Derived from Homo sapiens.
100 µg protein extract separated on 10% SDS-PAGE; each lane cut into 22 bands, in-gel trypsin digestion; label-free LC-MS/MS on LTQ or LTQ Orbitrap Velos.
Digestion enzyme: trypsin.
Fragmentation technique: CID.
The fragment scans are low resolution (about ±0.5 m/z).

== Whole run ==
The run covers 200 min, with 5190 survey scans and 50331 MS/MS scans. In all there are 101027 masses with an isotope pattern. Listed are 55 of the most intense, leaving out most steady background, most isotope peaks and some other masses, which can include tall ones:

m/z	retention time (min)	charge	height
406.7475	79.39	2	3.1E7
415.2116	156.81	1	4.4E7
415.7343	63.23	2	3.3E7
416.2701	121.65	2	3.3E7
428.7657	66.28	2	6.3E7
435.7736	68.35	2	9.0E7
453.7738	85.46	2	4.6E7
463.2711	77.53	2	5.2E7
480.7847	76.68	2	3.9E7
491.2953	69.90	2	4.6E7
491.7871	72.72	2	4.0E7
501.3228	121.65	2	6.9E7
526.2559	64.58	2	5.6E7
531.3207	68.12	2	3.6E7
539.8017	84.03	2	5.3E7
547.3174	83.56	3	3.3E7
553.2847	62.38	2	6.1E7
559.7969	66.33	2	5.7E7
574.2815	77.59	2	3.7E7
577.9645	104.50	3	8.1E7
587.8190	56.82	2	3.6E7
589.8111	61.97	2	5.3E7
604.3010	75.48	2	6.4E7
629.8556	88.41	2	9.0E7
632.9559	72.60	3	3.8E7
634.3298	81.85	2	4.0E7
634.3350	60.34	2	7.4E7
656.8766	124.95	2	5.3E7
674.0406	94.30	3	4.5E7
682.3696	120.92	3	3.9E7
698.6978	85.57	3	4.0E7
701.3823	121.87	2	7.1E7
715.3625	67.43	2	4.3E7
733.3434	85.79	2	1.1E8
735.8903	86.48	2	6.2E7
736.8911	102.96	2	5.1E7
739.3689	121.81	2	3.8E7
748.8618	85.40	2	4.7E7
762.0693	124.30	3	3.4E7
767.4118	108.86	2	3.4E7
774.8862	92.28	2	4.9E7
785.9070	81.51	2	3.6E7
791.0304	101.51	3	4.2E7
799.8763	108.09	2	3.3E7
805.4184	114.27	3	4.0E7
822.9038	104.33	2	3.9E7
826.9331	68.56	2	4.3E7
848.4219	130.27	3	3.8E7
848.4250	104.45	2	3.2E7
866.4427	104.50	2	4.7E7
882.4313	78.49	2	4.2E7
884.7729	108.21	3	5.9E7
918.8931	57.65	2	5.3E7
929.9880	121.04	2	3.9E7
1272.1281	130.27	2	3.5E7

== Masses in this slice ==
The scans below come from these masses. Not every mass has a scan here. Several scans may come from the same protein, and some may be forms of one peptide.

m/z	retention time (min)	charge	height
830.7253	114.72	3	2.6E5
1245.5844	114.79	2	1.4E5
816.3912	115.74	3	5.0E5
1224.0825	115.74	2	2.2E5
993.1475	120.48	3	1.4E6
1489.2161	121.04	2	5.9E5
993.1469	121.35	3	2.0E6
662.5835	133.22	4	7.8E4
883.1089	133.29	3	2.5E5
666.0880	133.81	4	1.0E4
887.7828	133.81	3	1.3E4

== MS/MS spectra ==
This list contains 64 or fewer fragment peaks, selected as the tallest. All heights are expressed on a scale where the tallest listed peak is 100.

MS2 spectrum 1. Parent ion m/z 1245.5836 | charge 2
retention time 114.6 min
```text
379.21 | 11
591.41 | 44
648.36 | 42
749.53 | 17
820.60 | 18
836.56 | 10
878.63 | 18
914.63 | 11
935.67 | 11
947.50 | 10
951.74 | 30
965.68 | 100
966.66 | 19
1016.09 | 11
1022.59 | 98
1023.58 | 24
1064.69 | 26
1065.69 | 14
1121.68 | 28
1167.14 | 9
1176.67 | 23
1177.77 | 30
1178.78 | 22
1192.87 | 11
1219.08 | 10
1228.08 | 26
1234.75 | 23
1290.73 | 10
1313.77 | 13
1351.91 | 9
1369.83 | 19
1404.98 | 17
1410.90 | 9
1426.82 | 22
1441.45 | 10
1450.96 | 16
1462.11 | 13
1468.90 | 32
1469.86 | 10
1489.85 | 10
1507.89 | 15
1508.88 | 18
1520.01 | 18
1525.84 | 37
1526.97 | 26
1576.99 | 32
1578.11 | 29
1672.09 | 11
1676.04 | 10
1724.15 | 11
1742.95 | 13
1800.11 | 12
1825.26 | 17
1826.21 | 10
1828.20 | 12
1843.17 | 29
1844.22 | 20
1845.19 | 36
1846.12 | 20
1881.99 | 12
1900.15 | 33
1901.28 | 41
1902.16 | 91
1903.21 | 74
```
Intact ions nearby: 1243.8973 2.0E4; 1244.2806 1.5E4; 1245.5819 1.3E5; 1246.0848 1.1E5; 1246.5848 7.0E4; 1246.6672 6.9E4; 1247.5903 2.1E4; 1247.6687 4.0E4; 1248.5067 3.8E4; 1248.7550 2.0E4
Candidate peptides: no peptide assigned

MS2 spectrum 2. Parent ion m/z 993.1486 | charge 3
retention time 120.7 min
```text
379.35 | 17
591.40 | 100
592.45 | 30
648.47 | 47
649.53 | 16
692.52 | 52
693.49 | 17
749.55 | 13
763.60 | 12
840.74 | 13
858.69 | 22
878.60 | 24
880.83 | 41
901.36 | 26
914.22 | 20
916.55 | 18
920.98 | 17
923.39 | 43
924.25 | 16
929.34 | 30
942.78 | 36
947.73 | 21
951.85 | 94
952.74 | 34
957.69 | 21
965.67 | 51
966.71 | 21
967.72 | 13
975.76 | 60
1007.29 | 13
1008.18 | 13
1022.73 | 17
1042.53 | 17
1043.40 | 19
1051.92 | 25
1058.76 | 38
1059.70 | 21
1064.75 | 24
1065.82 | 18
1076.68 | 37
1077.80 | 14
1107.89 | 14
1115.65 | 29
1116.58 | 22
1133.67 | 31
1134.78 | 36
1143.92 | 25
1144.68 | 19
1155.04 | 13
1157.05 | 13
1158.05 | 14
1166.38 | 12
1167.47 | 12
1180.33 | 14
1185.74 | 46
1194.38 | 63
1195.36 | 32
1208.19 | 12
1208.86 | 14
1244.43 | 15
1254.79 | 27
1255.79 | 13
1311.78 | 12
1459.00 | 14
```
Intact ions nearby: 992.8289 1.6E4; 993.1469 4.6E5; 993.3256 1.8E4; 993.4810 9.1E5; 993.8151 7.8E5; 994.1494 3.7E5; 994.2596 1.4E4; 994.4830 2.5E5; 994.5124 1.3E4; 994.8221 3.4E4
Candidate peptides:
1. TISATATTEAEPE[Carbamidomethyl]VDNLLVSDATPDGFR (0.15)
2. TISATATTEAEPEVD[Carbamidomethyl]NLLVSDATPDGFR (0.10)
3. TISATATTEAE[Carbamidomethyl]PEVDNLLVSDATPDGFR (0.10)
Ion assignments, assuming the first: 379.35 [y3], 591.40 [y5], 692.52 [y6], 763.60 [y7], 878.60 [y8], 965.67 [y9], 1064.75 [y10], 951.85 [y17²⁺], 1051.92 [y19²⁺], 947.73 [b10], 1076.68 [b11], 1459.00 [b14], 901.36 [b17²⁺], 957.69 [b18²⁺], 1143.92 [b22²⁺], 1194.38 [b23²⁺], 1208.19 [y22-H2O²⁺], 1134.78 [b22-H2O²⁺], 1007.29 [b19²⁺ or y18-H2O²⁺], 592.45 [y5 isotope], 693.49 [y6 isotope], 966.71 [y9 isotope], 1065.82 [y10 isotope], 1077.80 [b11 isotope]

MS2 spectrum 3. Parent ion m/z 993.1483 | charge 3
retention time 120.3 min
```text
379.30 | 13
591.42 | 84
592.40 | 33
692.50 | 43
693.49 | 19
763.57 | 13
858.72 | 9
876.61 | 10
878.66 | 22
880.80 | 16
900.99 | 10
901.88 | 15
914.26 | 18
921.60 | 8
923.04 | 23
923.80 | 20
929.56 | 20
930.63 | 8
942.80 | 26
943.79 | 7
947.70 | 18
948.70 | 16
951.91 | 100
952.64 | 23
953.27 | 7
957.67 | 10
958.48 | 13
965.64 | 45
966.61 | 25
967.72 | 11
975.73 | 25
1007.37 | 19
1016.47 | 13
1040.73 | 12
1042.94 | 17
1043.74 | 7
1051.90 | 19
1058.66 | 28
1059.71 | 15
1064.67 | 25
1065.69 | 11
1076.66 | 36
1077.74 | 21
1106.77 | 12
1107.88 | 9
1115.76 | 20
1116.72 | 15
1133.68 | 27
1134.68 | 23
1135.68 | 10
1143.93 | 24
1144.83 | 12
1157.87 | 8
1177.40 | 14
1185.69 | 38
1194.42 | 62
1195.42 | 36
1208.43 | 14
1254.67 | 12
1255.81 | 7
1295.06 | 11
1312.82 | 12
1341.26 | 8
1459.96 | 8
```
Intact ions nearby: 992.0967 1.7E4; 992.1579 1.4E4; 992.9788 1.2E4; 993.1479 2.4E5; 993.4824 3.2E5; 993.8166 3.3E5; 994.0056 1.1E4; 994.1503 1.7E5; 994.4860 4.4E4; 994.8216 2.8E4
Candidate peptides:
1. TISATATTEAEPE[Carbamidomethyl]VDNLLVSDATPDGFR (0.15)
2. TISATATTEAEPEVD[Carbamidomethyl]NLLVSDATPDGFR (0.15)
Ion assignments, assuming the first: 379.30 [y3], 591.42 [y5], 692.50 [y6], 763.57 [y7], 878.66 [y8], 965.64 [y9], 1064.67 [y10], 951.91 [y17²⁺], 1016.47 [y18²⁺], 1051.90 [y19²⁺], 876.61 [b9], 947.70 [b10], 1076.66 [b11], 900.99 [b17²⁺], 957.67 [b18²⁺], 1143.93 [b22²⁺], 1194.42 [b23²⁺], 942.80 [y17-H2O²⁺], 1157.87 [y21-H2O²⁺], 929.56 [b10-H2O], 1058.66 [b11-H2O], 592.40 [y5 isotope], 693.49 [y6 isotope], 930.63 [b10-H2O isotope], 966.61 [y9 isotope], 1059.71 [b11-H2O isotope], 1065.69 [y10 isotope], 1077.74 [b11 isotope]

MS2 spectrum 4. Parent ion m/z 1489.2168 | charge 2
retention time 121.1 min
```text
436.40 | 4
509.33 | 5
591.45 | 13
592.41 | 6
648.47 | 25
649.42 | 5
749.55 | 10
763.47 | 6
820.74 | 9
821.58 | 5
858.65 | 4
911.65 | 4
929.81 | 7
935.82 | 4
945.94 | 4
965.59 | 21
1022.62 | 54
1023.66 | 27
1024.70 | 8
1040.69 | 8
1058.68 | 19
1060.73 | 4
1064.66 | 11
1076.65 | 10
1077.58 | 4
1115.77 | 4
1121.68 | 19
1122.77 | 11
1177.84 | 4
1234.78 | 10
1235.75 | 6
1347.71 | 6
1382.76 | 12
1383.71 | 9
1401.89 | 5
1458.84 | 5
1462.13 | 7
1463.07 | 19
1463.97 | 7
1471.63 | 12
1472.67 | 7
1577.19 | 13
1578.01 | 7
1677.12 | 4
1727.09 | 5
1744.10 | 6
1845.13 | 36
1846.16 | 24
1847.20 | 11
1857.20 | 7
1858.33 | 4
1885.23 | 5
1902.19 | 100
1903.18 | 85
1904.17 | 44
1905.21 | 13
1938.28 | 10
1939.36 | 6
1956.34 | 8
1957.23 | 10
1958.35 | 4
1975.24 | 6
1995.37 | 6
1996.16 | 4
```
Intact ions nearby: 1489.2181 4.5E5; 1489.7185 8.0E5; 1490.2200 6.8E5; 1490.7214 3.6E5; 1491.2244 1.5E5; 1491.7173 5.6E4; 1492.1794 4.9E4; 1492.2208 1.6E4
Candidate peptides:
1. TISATATTEAEPEVDNLLVSDATPD[Carbamidomethyl]GFR (0.20)
2. TISATATTEAEPEVDNLLVSD[Carbamidomethyl]ATPDGFR (0.15)
Ion assignments, assuming the first: 648.47 [y5], 749.55 [y6], 820.74 [y7], 1022.62 [y9], 1121.68 [y10], 1234.78 [y11], 1347.71 [y12], 1902.19 [y17], 1076.65 [b11], 1401.89 [b14], 1744.10 [b17], 1857.20 [b18], 858.65 [b9-H2O], 1058.68 [b11-H2O], 1727.09 [b17-NH3], 649.42 [y5 isotope], 821.58 [y7 isotope], 1023.66 [y9 isotope], 1077.58 [b11 isotope], 1122.77 [y10 isotope], 1235.75 [y11 isotope], 1858.33 [b18 isotope], 1903.18 [y17 isotope]

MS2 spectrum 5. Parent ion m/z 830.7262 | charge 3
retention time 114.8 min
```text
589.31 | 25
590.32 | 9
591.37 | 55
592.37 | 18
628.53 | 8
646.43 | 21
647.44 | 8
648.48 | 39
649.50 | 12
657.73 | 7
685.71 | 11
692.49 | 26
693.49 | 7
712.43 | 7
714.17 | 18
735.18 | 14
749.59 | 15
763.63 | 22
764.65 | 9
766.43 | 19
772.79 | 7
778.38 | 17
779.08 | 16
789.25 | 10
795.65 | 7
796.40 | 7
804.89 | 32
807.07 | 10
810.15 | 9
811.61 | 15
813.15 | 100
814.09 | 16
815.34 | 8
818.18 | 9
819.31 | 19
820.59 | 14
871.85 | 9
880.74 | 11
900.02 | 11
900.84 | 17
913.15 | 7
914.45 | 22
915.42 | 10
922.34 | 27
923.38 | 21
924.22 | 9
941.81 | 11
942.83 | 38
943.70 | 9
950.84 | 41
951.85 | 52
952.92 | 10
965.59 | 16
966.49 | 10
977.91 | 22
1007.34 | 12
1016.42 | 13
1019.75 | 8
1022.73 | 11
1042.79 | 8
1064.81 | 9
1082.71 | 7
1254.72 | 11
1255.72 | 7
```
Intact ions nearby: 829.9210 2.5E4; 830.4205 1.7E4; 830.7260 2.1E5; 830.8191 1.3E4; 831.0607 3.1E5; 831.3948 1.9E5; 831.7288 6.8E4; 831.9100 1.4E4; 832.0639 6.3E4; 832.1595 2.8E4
Candidate peptides:
1. ASTEAEPEVD[Carbamidomethyl]NLLVSDATPDGFR (0.20)
2. ASTEAEPEVDNLLVSD[Carbamidomethyl]ATPDGFR (0.10)
Ion assignments, assuming the first: 591.37 [y5], 692.49 [y6], 965.59 [y9], 789.25 [y14²⁺], 951.85 [y17²⁺], 1016.42 [y18²⁺], 914.45 [b9], 657.73 [b12²⁺], 714.17 [b13²⁺], 807.07 [b15²⁺], 900.02 [b17²⁺], 950.84 [b18²⁺], 1042.79 [y19-H2O²⁺], 648.48 [b12-H2O²⁺], 589.31 [b6 or y11²⁺], 763.63 [b14²⁺ or y7], 592.37 [y5 isotope], 693.49 [y6 isotope], 915.42 [b9 isotope], 966.49 [y9 isotope]

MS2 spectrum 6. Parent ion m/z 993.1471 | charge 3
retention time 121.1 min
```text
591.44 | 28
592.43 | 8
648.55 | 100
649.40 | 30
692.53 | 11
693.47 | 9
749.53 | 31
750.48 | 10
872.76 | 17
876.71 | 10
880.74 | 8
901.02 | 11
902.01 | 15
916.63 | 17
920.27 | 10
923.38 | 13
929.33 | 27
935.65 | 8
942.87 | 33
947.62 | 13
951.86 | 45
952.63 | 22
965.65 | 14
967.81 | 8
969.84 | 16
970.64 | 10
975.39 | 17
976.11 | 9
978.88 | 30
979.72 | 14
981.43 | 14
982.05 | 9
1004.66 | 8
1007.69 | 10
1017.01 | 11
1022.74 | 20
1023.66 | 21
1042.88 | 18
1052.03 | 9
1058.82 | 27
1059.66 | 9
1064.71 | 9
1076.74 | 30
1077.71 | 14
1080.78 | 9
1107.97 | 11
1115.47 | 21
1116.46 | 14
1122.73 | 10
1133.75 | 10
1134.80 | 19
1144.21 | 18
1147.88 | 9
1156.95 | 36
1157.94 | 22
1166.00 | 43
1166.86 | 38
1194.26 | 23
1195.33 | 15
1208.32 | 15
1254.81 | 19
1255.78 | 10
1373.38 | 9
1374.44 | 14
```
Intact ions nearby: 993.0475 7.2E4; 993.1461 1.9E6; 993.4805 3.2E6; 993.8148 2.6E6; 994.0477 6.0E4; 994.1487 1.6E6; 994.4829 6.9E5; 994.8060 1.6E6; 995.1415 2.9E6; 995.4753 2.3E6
Candidate peptides:
1. TISATATTEAEPEVDNLLVSDATPD[Carbamidomethyl]GFR (0.15)
2. TISATATTEAEPEVDNLLVSD[Carbamidomethyl]ATPDGFR (0.10)
Ion assignments, assuming the first: 648.55 [y5], 749.53 [y6], 935.65 [y8], 1022.74 [y9], 951.86 [y17²⁺], 876.71 [b9], 947.62 [b10], 1076.74 [b11], 872.76 [b17²⁺], 929.33 [b18²⁺], 978.88 [b19²⁺], 1115.47 [b22²⁺], 1166.00 [b23²⁺], 1004.66 [y9-H2O], 942.87 [y17-H2O²⁺], 1156.95 [b23-H2O²⁺], 649.40 [y5 isotope], 750.48 [y6 isotope], 1077.71 [b11 isotope]

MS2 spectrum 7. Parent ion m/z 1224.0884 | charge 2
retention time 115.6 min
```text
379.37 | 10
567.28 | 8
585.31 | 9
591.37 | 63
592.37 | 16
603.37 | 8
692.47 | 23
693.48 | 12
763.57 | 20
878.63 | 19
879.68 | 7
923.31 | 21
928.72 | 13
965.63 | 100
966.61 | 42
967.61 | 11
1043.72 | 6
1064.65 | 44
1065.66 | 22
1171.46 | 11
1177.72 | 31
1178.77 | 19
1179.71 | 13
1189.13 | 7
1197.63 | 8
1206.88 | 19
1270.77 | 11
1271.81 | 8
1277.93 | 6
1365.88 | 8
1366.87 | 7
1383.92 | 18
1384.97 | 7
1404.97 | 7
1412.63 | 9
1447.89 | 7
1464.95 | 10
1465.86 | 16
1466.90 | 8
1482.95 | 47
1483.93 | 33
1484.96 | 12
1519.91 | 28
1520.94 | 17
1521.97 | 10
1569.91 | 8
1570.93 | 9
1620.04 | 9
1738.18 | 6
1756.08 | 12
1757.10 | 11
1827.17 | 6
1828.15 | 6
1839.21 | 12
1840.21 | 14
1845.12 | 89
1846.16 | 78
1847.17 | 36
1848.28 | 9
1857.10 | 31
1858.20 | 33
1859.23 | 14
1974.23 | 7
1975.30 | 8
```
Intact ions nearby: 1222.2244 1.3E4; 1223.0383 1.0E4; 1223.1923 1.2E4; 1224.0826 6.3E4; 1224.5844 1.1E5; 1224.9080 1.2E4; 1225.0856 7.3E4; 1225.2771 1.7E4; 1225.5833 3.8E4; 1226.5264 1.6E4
Candidate peptides:
1. ASTE[Methyl]AEPEVDNLLVSDATPDGFR (0.50)
2. ASTEAE[Methyl]PEVDNLLVSDATPDGFR (0.35)
Ion assignments, assuming the first: 379.37 [y3], 591.37 [y5], 692.47 [y6], 763.57 [y7], 878.63 [y8], 965.63 [y9], 1064.65 [y10], 1177.72 [y11], 1404.97 [y13], 1519.91 [y14], 1845.12 [y17], 923.31 [y17²⁺], 1974.23 [y18], 603.37 [b6], 928.72 [b9], 1043.72 [b10], 1270.77 [b12], 1383.92 [b13], 1482.95 [b14], 1569.91 [b15], 1756.08 [b17], 1857.10 [b18], 1827.17 [y17-H2O], 585.31 [b6-H2O], 1365.88 [b13-H2O], 1464.95 [b14-H2O], 1465.86 [b14-NH3], 1738.18 [b17-H2O], 592.37 [y5 isotope], 693.48 [y6 isotope], 879.68 [y8 isotope], 966.61 [y9 isotope], 1065.66 [y10 isotope], 1178.77 [y11 isotope], 1271.81 [b12 isotope], 1384.97 [b13 isotope], 1466.90 [b14-NH3 isotope], 1483.93 [b14 isotope], 1520.94 [y14 isotope], 1570.93 [b15 isotope], 1757.10 [b17 isotope], 1846.16 [y17 isotope], 1858.20 [b18 isotope], 1975.30 [y18 isotope]

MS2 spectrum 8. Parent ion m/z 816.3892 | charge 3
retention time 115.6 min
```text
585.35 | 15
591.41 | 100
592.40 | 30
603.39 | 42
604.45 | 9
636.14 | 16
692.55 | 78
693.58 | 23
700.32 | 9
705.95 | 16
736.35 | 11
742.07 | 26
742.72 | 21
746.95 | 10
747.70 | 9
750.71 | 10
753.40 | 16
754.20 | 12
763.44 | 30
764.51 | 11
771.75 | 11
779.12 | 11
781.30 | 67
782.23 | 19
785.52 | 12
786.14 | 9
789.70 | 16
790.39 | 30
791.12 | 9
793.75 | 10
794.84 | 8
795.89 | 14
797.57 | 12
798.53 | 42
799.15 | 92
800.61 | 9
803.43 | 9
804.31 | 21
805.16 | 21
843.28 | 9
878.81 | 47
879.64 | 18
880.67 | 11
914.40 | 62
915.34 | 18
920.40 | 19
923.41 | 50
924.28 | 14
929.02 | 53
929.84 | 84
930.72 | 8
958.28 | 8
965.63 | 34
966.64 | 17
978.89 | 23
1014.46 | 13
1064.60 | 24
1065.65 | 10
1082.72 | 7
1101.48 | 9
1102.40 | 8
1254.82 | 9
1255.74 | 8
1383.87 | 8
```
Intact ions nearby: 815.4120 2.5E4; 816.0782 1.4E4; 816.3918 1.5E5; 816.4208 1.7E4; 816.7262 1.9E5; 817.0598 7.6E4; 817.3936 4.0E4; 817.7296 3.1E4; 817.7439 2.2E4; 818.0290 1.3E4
Candidate peptides:
1. ATTEAEPEVDNLLVSDATPDGFR (0.90)
Ion assignments: 591.41 [y5], 763.44 [y7], 965.63 [y9], 1064.60 [y10], 923.41 [y17²⁺], 603.39 [b6], 636.14 [b12²⁺], 1383.87 [b13], 742.07 [b14²⁺], 785.52 [b15²⁺], 843.28 [b16²⁺], 878.81 [b17²⁺], 929.02 [b18²⁺], 585.35 [b6-H2O], 692.55 [b13²⁺ or y6], 592.40 [y5 isotope], 604.45 [b6 isotope], 764.51 [y7 isotope], 966.64 [y9 isotope], 1065.65 [y10 isotope]

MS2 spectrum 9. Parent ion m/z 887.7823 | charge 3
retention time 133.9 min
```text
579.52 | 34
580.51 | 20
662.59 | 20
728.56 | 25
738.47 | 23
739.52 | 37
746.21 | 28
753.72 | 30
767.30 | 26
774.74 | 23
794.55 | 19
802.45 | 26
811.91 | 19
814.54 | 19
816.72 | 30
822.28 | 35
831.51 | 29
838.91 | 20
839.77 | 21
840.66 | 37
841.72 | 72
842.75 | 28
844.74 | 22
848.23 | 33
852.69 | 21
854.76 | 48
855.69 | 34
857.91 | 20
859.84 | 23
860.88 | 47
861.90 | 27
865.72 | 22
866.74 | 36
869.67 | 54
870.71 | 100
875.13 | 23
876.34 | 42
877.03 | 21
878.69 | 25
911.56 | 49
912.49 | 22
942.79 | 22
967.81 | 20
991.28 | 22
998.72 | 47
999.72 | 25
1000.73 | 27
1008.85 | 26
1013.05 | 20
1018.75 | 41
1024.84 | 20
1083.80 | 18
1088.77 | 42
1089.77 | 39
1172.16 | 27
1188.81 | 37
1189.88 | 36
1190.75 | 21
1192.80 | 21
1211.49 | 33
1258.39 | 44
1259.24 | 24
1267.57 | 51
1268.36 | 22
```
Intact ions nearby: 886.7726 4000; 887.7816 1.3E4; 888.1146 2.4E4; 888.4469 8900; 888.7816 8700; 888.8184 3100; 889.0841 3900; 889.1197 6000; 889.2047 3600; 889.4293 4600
Candidate peptides:
1. KIEDELITFVC[Carbamidomethyl]E[Methyl]TASATC[Carbamidomethyl]PVVHK (0.85)
Ion assignments: 579.52 [y5], 739.52 [y6], 840.66 [y7], 998.72 [y9], 860.88 [y15²⁺], 967.81 [y17²⁺], 1088.77 [y19²⁺], 1267.57 [y22²⁺], 728.56 [b6], 841.72 [b7], 942.79 [b8], 1188.81 [b10], 876.34 [b15²⁺], 1258.39 [b22²⁺], 911.56 [y8 or b16²⁺], 842.75 [b7 isotope], 999.72 [y9 isotope]

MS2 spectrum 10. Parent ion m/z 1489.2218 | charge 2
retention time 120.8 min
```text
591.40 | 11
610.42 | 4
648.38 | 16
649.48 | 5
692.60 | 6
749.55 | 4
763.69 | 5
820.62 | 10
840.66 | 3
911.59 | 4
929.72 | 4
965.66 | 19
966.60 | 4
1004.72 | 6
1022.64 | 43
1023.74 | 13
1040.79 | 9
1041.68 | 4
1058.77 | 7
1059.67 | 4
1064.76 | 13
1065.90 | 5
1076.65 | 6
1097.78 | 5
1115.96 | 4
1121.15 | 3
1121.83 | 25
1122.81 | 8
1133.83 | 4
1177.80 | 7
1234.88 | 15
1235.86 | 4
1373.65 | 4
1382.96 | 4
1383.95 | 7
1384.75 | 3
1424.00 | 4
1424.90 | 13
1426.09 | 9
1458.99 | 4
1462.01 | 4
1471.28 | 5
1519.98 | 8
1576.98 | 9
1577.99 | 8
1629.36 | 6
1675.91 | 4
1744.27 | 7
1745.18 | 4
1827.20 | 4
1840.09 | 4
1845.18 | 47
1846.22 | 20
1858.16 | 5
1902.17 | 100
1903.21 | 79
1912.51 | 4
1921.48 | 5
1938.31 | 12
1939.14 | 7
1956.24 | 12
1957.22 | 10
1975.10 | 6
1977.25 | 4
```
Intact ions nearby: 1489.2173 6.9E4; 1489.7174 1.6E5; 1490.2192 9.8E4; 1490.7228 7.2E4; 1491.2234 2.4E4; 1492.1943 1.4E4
Candidate peptides:
1. TISATATTEAEPEVDNLLVSDATPD[Carbamidomethyl]GFR (0.25)
2. TISATATTEAEPEVDNLLVSD[Carbamidomethyl]ATPDGFR (0.05)
Ion assignments, assuming the first: 648.38 [y5], 749.55 [y6], 820.62 [y7], 1022.64 [y9], 1121.83 [y10], 1234.88 [y11], 1462.01 [y13], 1576.98 [y14], 1675.91 [y15], 1902.17 [y17], 1076.65 [b11], 1956.24 [b19], 1004.72 [y9-H2O], 929.72 [b10-H2O], 1058.77 [b11-H2O], 1383.95 [b14-H2O], 1840.09 [b18-NH3], 1938.31 [b19-H2O], 649.48 [y5 isotope], 1023.74 [y9 isotope], 1122.81 [y10 isotope], 1235.86 [y11 isotope], 1384.75 [b14-H2O isotope], 1577.99 [y14 isotope], 1903.21 [y17 isotope], 1957.22 [b19 isotope]

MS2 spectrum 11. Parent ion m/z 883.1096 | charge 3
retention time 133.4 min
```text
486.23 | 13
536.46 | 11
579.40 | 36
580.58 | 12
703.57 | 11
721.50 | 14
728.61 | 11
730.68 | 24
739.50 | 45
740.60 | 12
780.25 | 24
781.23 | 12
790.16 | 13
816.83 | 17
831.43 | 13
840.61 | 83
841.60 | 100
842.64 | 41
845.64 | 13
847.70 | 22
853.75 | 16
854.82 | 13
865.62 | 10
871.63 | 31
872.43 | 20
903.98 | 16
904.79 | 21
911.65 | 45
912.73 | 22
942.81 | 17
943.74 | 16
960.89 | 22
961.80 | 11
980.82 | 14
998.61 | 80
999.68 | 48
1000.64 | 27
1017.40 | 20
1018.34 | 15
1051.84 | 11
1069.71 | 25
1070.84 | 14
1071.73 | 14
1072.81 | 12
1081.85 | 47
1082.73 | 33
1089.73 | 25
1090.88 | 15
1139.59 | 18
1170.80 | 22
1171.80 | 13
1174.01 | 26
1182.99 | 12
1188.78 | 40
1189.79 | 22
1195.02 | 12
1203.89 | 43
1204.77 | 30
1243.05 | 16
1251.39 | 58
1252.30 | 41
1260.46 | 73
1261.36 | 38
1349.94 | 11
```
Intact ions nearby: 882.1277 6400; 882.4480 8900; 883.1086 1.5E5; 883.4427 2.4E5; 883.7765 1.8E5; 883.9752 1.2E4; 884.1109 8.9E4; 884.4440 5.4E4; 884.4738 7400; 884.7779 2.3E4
Relative to scan 9, the neutral mass is about 14.02 Da lighter. The peaks in common include scan 9's b6, b7, b10, y5, y6, y7 and y9. Moved by the same mass, divided by the ion's charge: scan 9's b22²⁺ to 1251.39, y15²⁺ to 853.75, y17²⁺ to 960.89, y19²⁺ to 1081.85, y22²⁺ to 1260.46.
Candidate peptides:
1. KIEDELITFVC[Carbamidomethyl]ETASATC[Carbamidomethyl]PVVHK (0.99)
Ion assignments: 579.40 [y5], 739.50 [y6], 840.61 [y7], 911.65 [y8], 998.61 [y9], 1069.71 [y10], 780.25 [y14²⁺], 853.75 [y15²⁺], 903.98 [y16²⁺], 960.89 [y17²⁺], 1017.40 [y18²⁺], 1081.85 [y19²⁺], 1203.89 [y21²⁺], 1260.46 [y22²⁺], 728.61 [b6], 841.60 [b7], 1089.73 [b9], 1188.78 [b10], 790.16 [b13²⁺], 904.79 [b16²⁺], 1182.99 [b21²⁺], 1251.39 [b22²⁺], 730.68 [y13²⁺ or b12-H2O²⁺], 1170.80 [y11 or b10-H2O], 580.58 [y5 isotope], 740.60 [y6 isotope], 842.64 [b7 isotope], 912.73 [y8 isotope], 999.68 [y9 isotope], 1070.84 [y10 isotope], 1090.88 [b9 isotope], 1189.79 [b10 isotope]

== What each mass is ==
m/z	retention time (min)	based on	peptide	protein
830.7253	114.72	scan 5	ASTEAEPEVD[Carbamidomethyl]NLLVSDATPDGFR (only a guess)	a variant or close relative of TNC, if the peptide is right
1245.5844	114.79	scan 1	unassigned	-
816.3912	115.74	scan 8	ATTEAEPEVDNLLVSDATPDGFR	a variant or close relative of TNC
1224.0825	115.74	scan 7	ASTE[Methyl]AEPEVDNLLVSDATPDGFR (site uncertain)	a variant or close relative of TNC
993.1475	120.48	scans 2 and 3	TISATATTEAEPE[Carbamidomethyl]VDNLLVSDATPDGFR (only a guess)	a variant or close relative of TNC, if the peptide is right
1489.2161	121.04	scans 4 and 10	TISATATTEAEPEVDNLLVSDATPD[Carbamidomethyl]GFR (only a guess)	a variant or close relative of TNC, if the peptide is right
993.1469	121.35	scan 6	TISATATTEAEPEVDNLLVSDATPD[Carbamidomethyl]GFR (only a guess)	a variant or close relative of TNC, if the peptide is right
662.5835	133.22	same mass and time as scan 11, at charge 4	KIEDELITFVC[Carbamidomethyl]ETASATC[Carbamidomethyl]PVVHK	COL14A1
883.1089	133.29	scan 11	KIEDELITFVC[Carbamidomethyl]ETASATC[Carbamidomethyl]PVVHK	COL14A1
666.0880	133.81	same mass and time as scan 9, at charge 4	KIEDELITFVC[Carbamidomethyl]E[Methyl]TASATC[Carbamidomethyl]PVVHK	COL14A1
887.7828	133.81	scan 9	KIEDELITFVC[Carbamidomethyl]E[Methyl]TASATC[Carbamidomethyl]PVVHK	COL14A1

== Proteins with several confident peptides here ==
- Scans 7 and 8: 2 peptides of Tenascin (TNC, P24821) or of its close relatives. Scans 2, 3, 4, 5, 6 and 10 may belong here too.